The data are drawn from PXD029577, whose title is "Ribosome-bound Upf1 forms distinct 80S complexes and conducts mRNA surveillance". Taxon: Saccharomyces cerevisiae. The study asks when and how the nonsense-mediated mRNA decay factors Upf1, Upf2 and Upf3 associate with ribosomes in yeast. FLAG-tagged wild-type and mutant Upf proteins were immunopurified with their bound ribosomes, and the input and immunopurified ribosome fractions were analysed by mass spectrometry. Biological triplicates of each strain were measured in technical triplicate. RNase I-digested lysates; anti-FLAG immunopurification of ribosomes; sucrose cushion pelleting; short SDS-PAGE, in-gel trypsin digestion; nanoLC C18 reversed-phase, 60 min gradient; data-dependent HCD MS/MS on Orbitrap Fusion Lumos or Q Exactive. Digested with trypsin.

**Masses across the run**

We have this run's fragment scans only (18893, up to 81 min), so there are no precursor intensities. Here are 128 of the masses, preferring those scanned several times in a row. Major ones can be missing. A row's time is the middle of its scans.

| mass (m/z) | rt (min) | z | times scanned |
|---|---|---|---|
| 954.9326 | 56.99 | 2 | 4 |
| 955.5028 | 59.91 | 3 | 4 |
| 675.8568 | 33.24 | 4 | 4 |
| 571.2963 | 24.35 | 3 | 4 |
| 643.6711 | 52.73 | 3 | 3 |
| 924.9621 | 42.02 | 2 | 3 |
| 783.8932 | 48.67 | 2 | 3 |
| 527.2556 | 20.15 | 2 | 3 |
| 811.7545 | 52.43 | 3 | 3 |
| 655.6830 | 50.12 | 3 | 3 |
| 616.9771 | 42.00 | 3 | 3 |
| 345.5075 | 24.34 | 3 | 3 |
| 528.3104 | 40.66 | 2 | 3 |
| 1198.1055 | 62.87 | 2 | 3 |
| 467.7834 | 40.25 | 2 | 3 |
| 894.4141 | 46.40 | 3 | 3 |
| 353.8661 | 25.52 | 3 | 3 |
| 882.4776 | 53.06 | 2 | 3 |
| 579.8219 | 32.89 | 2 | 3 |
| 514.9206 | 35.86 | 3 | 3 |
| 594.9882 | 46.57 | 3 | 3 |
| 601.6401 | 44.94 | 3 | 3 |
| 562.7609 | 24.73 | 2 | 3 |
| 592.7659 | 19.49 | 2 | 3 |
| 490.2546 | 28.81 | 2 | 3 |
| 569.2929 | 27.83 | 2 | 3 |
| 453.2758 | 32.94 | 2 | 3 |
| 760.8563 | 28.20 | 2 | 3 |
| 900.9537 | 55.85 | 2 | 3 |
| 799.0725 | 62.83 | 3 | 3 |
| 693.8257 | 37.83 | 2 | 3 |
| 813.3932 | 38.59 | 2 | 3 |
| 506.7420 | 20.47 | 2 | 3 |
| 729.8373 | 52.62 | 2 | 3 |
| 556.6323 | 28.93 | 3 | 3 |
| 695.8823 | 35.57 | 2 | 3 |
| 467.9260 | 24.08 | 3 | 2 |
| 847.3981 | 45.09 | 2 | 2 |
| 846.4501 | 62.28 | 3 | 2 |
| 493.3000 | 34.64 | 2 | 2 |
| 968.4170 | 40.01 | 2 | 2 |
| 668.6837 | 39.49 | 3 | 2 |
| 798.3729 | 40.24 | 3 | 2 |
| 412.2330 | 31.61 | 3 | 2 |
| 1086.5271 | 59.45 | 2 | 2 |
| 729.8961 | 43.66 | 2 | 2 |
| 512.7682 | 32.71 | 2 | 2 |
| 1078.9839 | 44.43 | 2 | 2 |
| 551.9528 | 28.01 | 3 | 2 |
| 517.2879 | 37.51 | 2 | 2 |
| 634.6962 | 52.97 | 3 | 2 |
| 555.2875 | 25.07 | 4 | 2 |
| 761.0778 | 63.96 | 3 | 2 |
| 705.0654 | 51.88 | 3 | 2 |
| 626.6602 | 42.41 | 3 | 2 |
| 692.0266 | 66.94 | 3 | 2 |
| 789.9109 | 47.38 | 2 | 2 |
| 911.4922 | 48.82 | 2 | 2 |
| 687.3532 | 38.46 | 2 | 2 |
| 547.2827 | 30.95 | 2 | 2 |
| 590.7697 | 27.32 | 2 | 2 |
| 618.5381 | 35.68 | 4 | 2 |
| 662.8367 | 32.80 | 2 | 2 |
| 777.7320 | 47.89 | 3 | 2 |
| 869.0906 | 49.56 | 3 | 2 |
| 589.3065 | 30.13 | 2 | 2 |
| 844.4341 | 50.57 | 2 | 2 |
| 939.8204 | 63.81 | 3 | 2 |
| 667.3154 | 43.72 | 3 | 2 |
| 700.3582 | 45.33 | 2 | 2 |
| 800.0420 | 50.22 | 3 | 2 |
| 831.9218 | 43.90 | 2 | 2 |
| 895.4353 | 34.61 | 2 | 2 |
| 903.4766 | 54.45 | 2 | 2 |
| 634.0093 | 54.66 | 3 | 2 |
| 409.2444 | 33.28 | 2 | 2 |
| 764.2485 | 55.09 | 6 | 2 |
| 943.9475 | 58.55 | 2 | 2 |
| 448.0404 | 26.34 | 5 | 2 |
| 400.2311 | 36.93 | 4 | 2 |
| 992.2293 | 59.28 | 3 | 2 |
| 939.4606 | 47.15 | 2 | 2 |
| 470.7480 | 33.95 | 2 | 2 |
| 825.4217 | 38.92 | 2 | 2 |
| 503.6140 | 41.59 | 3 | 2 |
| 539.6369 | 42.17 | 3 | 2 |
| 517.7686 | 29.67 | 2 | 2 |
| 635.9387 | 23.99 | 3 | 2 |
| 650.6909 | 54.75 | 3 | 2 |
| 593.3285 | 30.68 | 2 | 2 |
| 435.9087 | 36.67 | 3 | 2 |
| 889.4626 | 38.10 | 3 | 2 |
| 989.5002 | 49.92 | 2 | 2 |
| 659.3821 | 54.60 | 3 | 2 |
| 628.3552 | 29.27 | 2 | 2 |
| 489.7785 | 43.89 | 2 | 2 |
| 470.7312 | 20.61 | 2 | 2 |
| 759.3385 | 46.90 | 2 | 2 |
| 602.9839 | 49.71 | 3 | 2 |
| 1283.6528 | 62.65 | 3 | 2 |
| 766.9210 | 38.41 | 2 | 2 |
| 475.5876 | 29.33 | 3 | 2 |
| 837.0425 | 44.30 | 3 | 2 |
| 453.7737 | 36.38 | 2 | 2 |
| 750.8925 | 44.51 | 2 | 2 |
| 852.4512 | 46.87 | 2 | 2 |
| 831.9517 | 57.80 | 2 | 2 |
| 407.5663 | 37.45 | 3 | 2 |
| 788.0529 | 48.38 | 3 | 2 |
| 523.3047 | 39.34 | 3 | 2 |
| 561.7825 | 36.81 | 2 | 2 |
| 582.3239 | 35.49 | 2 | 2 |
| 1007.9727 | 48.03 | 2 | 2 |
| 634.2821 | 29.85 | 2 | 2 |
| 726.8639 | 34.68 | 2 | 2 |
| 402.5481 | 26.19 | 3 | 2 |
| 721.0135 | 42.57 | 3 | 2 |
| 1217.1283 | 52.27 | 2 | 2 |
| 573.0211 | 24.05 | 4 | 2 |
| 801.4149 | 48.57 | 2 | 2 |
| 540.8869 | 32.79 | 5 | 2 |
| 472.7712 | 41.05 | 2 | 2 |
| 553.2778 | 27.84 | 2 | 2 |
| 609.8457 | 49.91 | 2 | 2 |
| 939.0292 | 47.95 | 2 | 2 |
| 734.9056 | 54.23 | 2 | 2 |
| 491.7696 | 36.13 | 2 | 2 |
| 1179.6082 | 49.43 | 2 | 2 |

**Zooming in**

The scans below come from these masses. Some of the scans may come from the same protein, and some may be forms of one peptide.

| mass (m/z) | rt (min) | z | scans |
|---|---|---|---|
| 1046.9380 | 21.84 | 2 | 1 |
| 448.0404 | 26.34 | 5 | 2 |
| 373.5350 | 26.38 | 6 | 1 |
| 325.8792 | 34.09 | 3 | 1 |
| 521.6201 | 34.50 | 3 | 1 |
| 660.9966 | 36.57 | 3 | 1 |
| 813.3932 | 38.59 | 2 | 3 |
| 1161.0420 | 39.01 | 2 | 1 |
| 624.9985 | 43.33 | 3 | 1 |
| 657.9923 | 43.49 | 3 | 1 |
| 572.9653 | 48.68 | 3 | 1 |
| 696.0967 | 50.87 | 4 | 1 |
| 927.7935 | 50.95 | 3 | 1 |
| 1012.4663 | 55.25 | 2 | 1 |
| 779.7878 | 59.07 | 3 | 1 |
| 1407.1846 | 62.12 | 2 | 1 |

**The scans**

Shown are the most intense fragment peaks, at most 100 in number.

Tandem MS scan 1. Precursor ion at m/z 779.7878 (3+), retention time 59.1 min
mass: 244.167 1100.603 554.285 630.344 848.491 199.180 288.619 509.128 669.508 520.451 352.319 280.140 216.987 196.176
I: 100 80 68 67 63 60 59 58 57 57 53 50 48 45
Marked peaks:
mz,ion
244.167,y2
630.344,y6
1100.603,y10
199.180,a2
Best match: IISGLGVGGIAVLSPM(+15.99)LISEVAPK (prob. 0.55)

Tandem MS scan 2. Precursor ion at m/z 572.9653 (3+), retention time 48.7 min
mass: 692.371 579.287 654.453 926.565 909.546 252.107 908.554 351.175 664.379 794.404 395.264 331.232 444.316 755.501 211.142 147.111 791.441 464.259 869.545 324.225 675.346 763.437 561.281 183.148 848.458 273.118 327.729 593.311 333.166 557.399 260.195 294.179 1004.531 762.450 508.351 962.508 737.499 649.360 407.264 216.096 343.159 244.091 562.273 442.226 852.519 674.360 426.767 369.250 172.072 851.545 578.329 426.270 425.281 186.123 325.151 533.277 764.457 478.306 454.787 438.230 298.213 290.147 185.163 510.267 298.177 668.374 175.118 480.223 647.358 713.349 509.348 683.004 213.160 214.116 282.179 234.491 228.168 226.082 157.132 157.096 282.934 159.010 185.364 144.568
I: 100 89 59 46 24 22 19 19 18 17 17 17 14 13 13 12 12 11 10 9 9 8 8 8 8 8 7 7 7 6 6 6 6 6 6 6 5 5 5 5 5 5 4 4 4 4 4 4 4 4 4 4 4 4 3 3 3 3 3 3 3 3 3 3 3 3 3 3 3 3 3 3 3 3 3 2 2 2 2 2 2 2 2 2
Marked peaks:
mz,ion
147.111,y1
294.179,y2
407.264,y3
478.306,y4
794.404,y7
1004.531,y9
244.091,b2
343.159,b3
713.349,b7
226.082,b2-H2O
325.151,b3-H2O
438.230,b4-H2O
216.096,a2
Best match: ENVLAADPLSNDALFK (prob. 0.90)

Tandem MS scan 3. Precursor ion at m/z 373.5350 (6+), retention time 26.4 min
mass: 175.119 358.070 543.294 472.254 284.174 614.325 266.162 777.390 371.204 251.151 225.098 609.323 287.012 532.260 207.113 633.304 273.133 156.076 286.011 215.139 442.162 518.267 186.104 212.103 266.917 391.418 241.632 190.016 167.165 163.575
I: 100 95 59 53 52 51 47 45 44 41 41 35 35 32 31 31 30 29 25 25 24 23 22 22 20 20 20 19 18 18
Marked peaks:
mz,ion
284.174,y2
371.204,y3
186.104,y3²⁺
472.254,y4
543.294,y5
614.325,y6
777.390,y7
266.162,y2-H2O
Best match: IGLKPNDDDKLHLYAATSHK (prob. 0.90)

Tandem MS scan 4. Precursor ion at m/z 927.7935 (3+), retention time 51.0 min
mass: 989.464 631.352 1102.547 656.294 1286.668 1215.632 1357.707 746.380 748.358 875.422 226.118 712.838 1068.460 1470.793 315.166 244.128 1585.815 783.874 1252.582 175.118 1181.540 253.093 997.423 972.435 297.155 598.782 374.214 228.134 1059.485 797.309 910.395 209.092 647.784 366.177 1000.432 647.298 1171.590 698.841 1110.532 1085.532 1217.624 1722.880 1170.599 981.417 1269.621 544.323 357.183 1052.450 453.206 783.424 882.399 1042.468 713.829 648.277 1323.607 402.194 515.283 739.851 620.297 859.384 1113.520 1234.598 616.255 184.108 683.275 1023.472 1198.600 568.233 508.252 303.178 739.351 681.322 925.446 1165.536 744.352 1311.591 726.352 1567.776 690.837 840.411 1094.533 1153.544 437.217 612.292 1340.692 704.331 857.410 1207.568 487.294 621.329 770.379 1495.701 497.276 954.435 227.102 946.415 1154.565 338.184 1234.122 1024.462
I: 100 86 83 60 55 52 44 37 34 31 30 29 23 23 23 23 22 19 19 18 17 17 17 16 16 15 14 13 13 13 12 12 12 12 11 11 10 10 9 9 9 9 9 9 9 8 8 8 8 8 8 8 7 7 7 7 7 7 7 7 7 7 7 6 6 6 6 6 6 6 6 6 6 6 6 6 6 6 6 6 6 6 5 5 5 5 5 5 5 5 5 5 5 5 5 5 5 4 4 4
Marked peaks:
mz,ion
175.118,y1
303.178,y2
374.214,y3
487.294,y4
544.323,y5
631.352,y6
746.380,y7
875.422,y8
989.464,y9
1102.547,y10
1215.632,y11
1286.668,y12
1357.707,y13
1470.793,y14
1585.815,y15
1722.880,y16
1234.122,y23²⁺
1269.621,y24²⁺
244.128,b2
315.166,b3
402.194,b4
515.283,b5
744.352,b7
859.384,b8
946.415,b9
1059.485,b10
598.782,b11²⁺
1311.591,b12
656.294,b12²⁺
712.838,b13²⁺
1495.701,b14
748.358,b14²⁺
783.874,b15²⁺
840.411,b16²⁺
357.183,y3-NH3
857.410,y8-H2O
972.435,y9-NH3
1085.532,y10-NH3
1198.600,y11-NH3
1340.692,y13-NH3
226.118,b2-H2O
227.102,b2-NH3
297.155,b3-H2O
497.276,b5-H2O
612.292,b6-NH3
1042.468,b10-NH3
647.298,b12-H2O²⁺
647.784,b12-NH3²⁺
704.331,b13-NH3²⁺
739.351,b14-H2O²⁺
739.851,b14-NH3²⁺
1110.532,b21-H2O²⁺
228.134,LN internal
253.093,HD internal
338.184,SLH internal
366.177,LHD internal
437.217,HDLA internal
453.206,DSLH internal
Best match: DKASLNDDSLHDLAALLNEDSGIAQR (prob. 0.99)

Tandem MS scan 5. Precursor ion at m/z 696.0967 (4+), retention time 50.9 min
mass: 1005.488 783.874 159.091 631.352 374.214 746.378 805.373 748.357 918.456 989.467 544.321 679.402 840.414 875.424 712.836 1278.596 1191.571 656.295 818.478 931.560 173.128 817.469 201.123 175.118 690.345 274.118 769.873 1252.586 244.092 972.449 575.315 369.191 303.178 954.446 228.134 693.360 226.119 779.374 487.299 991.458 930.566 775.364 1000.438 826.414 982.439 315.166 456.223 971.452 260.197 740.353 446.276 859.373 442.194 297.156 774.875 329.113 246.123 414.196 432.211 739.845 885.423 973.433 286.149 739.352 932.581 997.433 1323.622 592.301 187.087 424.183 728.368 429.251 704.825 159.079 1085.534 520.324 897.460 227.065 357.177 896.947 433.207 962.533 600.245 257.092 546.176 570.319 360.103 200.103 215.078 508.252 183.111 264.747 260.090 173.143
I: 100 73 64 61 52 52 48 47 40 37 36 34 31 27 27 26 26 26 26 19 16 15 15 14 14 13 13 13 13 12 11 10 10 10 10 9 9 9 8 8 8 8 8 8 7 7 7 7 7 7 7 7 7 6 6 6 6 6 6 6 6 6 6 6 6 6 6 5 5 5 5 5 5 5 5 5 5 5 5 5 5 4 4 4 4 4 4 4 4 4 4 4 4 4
Same neutral mass as scan 4, in a different charge state and at about the same time. The peaks in common include scan 4's y2, y3, y4, y5, y6, y7, y8 and y9.
Marked peaks:
mz,ion
175.118,y1
303.178,y2
374.214,y3
487.299,y4
544.321,y5
631.352,y6
746.378,y7
875.424,y8
989.467,y9
315.166,b3
859.373,b8
656.295,b12²⁺
712.836,b13²⁺
748.357,b14²⁺
783.874,b15²⁺
840.414,b16²⁺
286.149,y2-NH3
728.368,y7-H2O
971.452,y9-H2O
226.119,b2-H2O
297.156,b3-H2O
739.352,b14-H2O²⁺
739.845,b14-NH3²⁺
774.875,b15-H2O²⁺
775.364,b15-NH3²⁺
173.128,SL-CO internal
183.111,SL-H2O internal
200.103,AQ internal
201.123,SL internal
228.134,LN internal
244.092,NE internal
357.177,LNE internal
740.353,b14-NH3²⁺+i
Best match: DKASLNDDSLHDLAALLNEDSGIAQR (prob. 0.99)

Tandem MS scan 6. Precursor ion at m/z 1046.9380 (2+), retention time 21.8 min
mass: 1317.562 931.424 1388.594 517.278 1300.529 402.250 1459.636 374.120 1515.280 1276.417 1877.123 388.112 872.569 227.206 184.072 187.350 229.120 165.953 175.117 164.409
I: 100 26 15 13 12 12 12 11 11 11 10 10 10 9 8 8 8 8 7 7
Marked peaks:
mz,ion
175.117,y1
402.250,y3
517.278,y4
931.424,y9
1317.562,y13
1388.594,y14
1459.636,y15
229.120,b2
1300.529,y13-NH3
374.120,DEE internal
Best match: IDEEM(+15.99)AAPSSDGNAGDDNLR (prob. 0.90)

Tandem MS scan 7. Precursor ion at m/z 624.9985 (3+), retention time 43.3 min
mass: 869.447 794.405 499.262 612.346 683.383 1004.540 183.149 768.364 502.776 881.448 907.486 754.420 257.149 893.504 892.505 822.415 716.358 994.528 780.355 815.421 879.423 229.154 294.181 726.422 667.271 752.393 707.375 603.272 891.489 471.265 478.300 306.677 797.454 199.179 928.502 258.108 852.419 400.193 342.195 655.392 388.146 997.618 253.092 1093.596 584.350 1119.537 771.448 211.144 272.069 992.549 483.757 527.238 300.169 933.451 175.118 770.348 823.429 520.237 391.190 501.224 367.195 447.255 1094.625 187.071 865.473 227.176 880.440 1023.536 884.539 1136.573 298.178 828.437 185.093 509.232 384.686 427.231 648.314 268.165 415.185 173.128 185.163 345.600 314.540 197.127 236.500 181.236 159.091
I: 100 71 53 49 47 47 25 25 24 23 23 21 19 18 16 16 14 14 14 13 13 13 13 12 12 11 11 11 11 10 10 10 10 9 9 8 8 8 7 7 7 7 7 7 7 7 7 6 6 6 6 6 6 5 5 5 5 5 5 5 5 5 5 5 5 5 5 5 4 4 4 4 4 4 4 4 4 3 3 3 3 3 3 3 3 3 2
Against scan 2, the neutral mass is about 156.10 Da heavier. Recurring here: that scan's y2, y4, y7 and y9. Shifted by that mass: that scan's b2 to 400.193 (b3 here), b3 to 499.262 (b4 here), b7 to 869.447 (b8 here).
Marked peaks:
mz,ion
294.181,y2
478.300,y4
707.375,y6
794.405,y7
907.486,y8
1004.540,y9
502.776,y9²⁺
400.193,b3
499.262,b4
612.346,b5
306.677,b5²⁺
683.383,b6
342.195,b6²⁺
754.420,b7
869.447,b8
483.757,b9²⁺
852.419,b8-NH3
471.265,a4
584.350,a5
655.392,a6
726.422,a7
183.149,PL-CO internal
187.071,AD internal
211.144,PL internal
258.108,AAD internal
298.178,PLS internal
388.146,SNDA internal
Best match: RENVLAADPLSNDALFK (prob. 0.99)

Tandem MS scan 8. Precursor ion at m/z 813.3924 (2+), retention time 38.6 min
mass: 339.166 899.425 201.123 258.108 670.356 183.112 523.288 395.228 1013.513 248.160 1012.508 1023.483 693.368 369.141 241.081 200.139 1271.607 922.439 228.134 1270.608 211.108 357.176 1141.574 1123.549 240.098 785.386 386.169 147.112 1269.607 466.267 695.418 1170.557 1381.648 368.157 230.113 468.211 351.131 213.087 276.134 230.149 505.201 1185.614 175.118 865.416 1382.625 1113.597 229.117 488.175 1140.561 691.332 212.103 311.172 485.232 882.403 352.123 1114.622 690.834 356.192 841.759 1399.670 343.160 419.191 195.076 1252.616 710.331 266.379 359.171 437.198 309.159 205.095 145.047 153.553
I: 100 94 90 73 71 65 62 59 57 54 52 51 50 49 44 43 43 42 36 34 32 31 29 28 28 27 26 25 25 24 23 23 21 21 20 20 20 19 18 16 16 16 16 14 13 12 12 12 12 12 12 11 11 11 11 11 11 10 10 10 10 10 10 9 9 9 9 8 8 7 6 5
Marked peaks:
mz,ion
147.112,y1
248.160,y2
395.228,y3
466.267,y4
523.288,y5
670.356,y6
785.386,y7
899.425,y8
1012.508,y9
1140.561,y10
1269.607,y11
229.117,b2
357.176,b3
230.149,y2-H2O
882.403,y8-NH3
1123.549,y10-NH3
211.108,b2-H2O
339.166,b3-H2O
468.211,b4-H2O
710.331,b6-NH3
201.123,a2
200.139,VQ-CO internal
205.095,FG internal
228.134,VQ internal
230.113,QE-CO internal
240.098,QE-H2O internal
258.108,QE internal
276.134,FGA internal
343.160,IND internal
356.192,QIN internal
368.157,QEQ-H2O internal
386.169,QEQ internal
485.232,VQEQ internal
1013.513,y9+i
1270.608,y11+i
1271.607,y11+2i
Best match: EVQEQINDFGAFTK (prob. 0.99)

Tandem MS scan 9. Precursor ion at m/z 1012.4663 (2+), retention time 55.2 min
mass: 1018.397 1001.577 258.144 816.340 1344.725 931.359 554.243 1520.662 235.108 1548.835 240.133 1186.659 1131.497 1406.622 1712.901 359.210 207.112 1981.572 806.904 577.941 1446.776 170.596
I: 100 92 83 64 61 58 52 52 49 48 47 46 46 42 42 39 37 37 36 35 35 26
Marked peaks:
mz,ion
554.243,y4
816.340,y6
931.359,y7
1018.397,y8
1131.497,y9
1406.622,y11
1520.662,y12
258.144,b3
240.133,b3-H2O
207.112,SF-CO internal
235.108,SF internal
Best match: GLSFVNFQLSDFDDYEK (prob. 0.99)

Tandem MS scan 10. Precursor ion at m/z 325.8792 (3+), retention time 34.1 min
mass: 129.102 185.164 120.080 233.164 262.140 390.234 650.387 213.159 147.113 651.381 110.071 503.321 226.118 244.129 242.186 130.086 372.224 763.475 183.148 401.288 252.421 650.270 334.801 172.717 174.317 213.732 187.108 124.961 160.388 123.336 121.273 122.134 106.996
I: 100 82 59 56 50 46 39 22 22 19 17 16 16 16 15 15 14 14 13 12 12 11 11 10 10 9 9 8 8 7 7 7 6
Marked peaks:
mz,ion
147.113,y1
262.140,y2
390.234,y3
503.321,y4
650.387,y5
763.475,y6
213.159,b2
129.102,y1-H2O
130.086,y1-NH3
244.129,y2-H2O
372.224,y3-H2O
187.108,y3-NH3²⁺
185.164,a2
242.186,IK internal
120.080,immonium F
Best match: LVLFIKDK (prob. 0.99)

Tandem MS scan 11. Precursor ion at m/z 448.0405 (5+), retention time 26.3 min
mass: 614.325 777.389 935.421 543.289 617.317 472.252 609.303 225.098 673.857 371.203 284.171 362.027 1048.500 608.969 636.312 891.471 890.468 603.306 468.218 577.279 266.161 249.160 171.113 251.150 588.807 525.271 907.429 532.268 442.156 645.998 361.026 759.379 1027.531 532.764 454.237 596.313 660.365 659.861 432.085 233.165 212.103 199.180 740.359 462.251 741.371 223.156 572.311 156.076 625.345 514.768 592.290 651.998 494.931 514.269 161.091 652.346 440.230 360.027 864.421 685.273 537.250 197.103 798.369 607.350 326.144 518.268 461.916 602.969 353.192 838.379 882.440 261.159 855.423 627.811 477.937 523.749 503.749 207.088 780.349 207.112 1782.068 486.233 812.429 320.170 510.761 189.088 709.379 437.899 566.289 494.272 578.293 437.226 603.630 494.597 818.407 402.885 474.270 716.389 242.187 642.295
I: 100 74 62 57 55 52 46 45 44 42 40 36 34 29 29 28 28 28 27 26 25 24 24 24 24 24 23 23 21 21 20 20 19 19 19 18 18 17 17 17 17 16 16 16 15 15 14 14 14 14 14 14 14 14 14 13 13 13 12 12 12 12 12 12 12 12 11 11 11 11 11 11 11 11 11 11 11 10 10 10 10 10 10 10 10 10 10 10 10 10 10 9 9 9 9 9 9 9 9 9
Same neutral mass as scan 3, in a different charge state and at about the same time. The peaks in common include that scan's y2, y3, y4, y5, y6 and y7.
Marked peaks:
mz,ion
284.171,y2
371.203,y3
472.252,y4
543.289,y5
614.325,y6
777.389,y7
890.468,y8
1027.531,y9
514.269,y9²⁺
461.916,y12³⁺
864.421,y15²⁺
608.969,y16³⁺
171.113,b2
673.857,b12²⁺
266.161,y2-H2O
353.192,y3-H2O
454.237,y4-H2O
596.313,y6-H2O
759.379,y7-H2O
437.226,y8-NH3²⁺
741.371,y13-NH3²⁺
855.423,y15-H2O²⁺
326.144,TSH internal
442.156,PNDD internal
494.272,DKLH internal
685.273,PNDDDK internal
462.251,y12³⁺+i
514.768,y9²⁺+i
609.303,y16³⁺+i
891.471,y8+i
Best match: IGLKPNDDDKLHLYAATSHK (prob. 0.99)

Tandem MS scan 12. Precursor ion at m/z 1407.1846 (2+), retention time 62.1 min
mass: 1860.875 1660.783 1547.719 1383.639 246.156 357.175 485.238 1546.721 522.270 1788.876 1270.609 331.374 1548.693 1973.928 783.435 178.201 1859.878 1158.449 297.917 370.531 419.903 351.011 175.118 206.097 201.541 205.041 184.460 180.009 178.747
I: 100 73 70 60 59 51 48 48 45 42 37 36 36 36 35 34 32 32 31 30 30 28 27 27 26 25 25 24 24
Marked peaks:
mz,ion
175.118,y1
246.156,y2
522.270,y4
1383.639,y11
1546.721,y12
1859.878,y15
357.175,b3
485.238,b4
1547.719,y12+i
Best match: DLQQLNEIAELYNC(+57.02)NNVLFFEAR (prob. 0.90)

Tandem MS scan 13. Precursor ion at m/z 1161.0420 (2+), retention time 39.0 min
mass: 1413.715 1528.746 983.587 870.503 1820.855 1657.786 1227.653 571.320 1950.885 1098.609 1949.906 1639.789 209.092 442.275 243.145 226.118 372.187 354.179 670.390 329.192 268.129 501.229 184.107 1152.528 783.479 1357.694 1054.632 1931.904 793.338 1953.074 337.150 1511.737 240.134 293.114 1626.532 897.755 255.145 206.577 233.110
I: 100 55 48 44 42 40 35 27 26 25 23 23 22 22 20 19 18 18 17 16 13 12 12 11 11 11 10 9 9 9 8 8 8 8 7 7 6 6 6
Marked peaks:
mz,ion
329.192,y3
442.275,y4
571.320,y5
670.390,y6
783.479,y7
870.503,y8
983.587,y9
1098.609,y10
1227.653,y11
1413.715,y13
1528.746,y14
1657.786,y15
1820.855,y16
1949.906,y17
243.145,b2
372.187,b3
501.229,b4
793.338,b6
255.145,y2-NH3
1511.737,y14-NH3
1639.789,y15-H2O
1931.904,y17-H2O
226.118,b2-NH3
354.179,b3-H2O
1152.528,prec-NH3²⁺
293.114,EY internal
Best match: NKEEYEDGEEDISLVEIGPR (prob. 0.99)

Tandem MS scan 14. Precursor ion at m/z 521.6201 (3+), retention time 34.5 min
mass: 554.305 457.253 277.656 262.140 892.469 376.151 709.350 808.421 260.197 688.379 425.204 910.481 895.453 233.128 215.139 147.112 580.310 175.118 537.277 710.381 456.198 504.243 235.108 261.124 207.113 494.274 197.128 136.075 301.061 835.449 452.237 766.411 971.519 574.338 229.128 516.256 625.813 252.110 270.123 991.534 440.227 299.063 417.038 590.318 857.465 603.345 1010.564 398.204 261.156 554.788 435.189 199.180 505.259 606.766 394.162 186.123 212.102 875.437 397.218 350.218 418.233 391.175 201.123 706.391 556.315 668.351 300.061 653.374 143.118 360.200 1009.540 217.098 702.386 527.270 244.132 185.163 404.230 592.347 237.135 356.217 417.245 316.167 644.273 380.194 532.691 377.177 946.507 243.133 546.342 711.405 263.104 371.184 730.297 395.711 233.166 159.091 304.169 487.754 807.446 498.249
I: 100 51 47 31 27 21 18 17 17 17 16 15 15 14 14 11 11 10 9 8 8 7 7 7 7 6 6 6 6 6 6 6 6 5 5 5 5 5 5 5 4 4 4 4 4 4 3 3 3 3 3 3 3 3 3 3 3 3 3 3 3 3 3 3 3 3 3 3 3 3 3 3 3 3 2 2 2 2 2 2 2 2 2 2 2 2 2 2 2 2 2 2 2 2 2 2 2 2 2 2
Marked peaks:
mz,ion
175.118,y1
360.200,y3
457.253,y4
229.128,y4²⁺
554.305,y5
277.656,y5²⁺
653.374,y6
857.465,y8
971.519,y9
554.788,y10²⁺
243.133,b2
356.217,b3
592.347,b5
706.391,b6
910.481,b8
1009.540,b9
440.227,y4-NH3
537.277,y5-NH3
574.338,b5-H2O
688.379,b6-H2O
835.449,b7-H2O
418.233,b7-H2O²⁺
892.469,b8-H2O
991.534,b9-H2O
215.139,a2
197.128,VP internal
212.102,PN internal
237.135,VH internal
252.110,HN internal
304.169,FGV internal
350.218,LVH internal
380.194,PPNA internal
456.198,HNFG internal
498.249,VHNF internal
Best match: ELLVHNFGVPPNAR (prob. 0.99)

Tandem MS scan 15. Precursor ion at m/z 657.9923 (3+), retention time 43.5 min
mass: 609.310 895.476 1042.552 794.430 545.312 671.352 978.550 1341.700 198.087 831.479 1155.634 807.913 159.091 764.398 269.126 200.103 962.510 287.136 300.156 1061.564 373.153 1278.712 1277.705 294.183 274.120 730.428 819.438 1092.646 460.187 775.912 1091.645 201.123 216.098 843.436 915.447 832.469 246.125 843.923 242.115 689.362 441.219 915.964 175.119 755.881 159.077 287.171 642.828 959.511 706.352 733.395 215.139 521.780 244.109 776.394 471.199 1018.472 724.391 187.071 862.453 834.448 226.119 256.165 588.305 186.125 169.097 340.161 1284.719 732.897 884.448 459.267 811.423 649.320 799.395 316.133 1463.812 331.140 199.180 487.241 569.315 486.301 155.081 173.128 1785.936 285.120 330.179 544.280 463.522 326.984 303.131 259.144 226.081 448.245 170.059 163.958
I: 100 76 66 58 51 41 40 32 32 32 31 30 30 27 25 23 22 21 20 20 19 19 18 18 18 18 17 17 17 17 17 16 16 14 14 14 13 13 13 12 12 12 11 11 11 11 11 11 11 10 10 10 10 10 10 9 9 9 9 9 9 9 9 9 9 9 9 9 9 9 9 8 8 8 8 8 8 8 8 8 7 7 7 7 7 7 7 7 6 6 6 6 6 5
Marked peaks:
mz,ion
294.183,y2
441.219,y3
609.310,y5
794.430,y7
895.476,y8
448.245,y8²⁺
1042.552,y9
521.780,y9²⁺
1155.634,y10
642.828,y11²⁺
1341.700,y12
671.352,y12²⁺
764.398,y13²⁺
807.913,y14²⁺
843.436,y15²⁺
915.447,y17²⁺
200.103,b3
287.136,b4
545.312,y5-CH4SO
730.428,y7-CH4SO
831.479,y8-CH4SO
978.550,y9-CH4SO
569.315,y10-H2O²⁺
1277.705,y12-CH4SO
755.881,y13-NH3²⁺
775.912,y14-CH4SO²⁺
799.395,y14-NH3²⁺
269.126,b4-H2O
340.161,b5-H2O
259.144,a4
159.077,SA internal
169.097,PA internal
186.125,GK internal
187.071,GE internal
198.087,AGS-H2O internal
216.098,AGS internal
244.109,WG internal
246.125,SW-CO internal
274.120,SW internal
300.156,GEL internal
303.131,GSAS internal
316.133,PAM(+15.99) internal
373.153,WGE internal
460.187,SWGE internal
159.091,immonium W
1278.712,y12-CH4SO+i
Best match: AAGSASWGELFTGKPAM(+15.99)FK (prob. 0.99)

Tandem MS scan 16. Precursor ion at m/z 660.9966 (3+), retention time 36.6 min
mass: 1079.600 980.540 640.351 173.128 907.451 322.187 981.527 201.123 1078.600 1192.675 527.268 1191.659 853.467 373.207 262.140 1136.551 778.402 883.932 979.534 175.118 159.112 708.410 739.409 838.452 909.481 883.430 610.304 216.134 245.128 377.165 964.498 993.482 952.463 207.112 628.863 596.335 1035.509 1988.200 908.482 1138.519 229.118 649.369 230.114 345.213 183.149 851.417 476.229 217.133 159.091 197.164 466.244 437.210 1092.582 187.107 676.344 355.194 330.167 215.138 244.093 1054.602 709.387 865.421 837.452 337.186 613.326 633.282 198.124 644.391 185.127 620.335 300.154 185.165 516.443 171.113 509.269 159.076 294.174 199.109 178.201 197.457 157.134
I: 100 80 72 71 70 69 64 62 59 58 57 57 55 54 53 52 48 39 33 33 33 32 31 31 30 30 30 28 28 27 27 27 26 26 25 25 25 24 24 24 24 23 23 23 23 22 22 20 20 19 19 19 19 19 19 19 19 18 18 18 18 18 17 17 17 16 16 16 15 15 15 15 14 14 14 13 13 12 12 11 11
Marked peaks:
mz,ion
262.140,y2
377.165,y3
476.229,y4
676.344,y6
883.430,y15²⁺
216.134,b2
330.167,y6-NH3²⁺
993.482,y9-CH4SO
198.124,b2-H2O
199.109,b2-NH3
907.451,b8-NH3
527.268,b9-H2O²⁺
851.417,b15-H2O²⁺
883.932,y15²⁺+i
Best match: SKPFIDHVM(+15.99)SFSIVDDK (prob. 0.90)

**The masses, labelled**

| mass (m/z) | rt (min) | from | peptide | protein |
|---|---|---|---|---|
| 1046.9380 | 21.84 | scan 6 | IDEEM(+15.99)AAPSSDGNAGDDNLR | YPQ1 |
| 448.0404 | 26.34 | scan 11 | IGLKPNDDDKLHLYAATSHK | FAA1 |
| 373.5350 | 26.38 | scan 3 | IGLKPNDDDKLHLYAATSHK | FAA1 |
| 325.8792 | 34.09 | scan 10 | LVLFIKDK | NOP56 |
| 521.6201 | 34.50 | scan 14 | ELLVHNFGVPPNAR | BRX1 |
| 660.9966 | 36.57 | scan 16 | SKPFIDHVM(+15.99)SFSIVDDK | BRX1 |
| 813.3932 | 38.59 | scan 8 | EVQEQINDFGAFTK | NOP56 |
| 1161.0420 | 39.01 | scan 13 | NKEEYEDGEEDISLVEIGPR | BRX1 |
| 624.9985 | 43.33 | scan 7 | RENVLAADPLSNDALFK | BRX1 |
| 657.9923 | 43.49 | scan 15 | AAGSASWGELFTGKPAM(+15.99)FK | HXT3 |
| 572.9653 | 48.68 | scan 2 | ENVLAADPLSNDALFK | BRX1 |
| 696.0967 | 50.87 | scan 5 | DKASLNDDSLHDLAALLNEDSGIAQR | NOP56 |
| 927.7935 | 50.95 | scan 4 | DKASLNDDSLHDLAALLNEDSGIAQR | NOP56 |
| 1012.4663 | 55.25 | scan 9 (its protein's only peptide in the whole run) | GLSFVNFQLSDFDDYEK | EBS1 (rests on one peptide) |
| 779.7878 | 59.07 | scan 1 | IISGLGVGGIAVLSPM(+15.99)LISEVAPK (uncertain) | HXT3 (or a close relative), if the peptide is right |
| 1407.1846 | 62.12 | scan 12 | DLQQLNEIAELYNC(+57.02)NNVLFFEAR | BRX1 |

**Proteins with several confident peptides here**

- Scans 2, 7, 12, 13, 14 and 16: 6 peptides of Ribosome biogenesis protein BRX1 (BRX1, Q08235). These scans cover residues 70-92, 154-167, 169-185, 199-218 and 275-291 of its 291 residues.
- Scans 4, 5, 8 and 10: 3 peptides of Nucleolar protein 56 (NOP56, Q12460). These scans cover residues 33-46 and 219-250 of its 504 residues.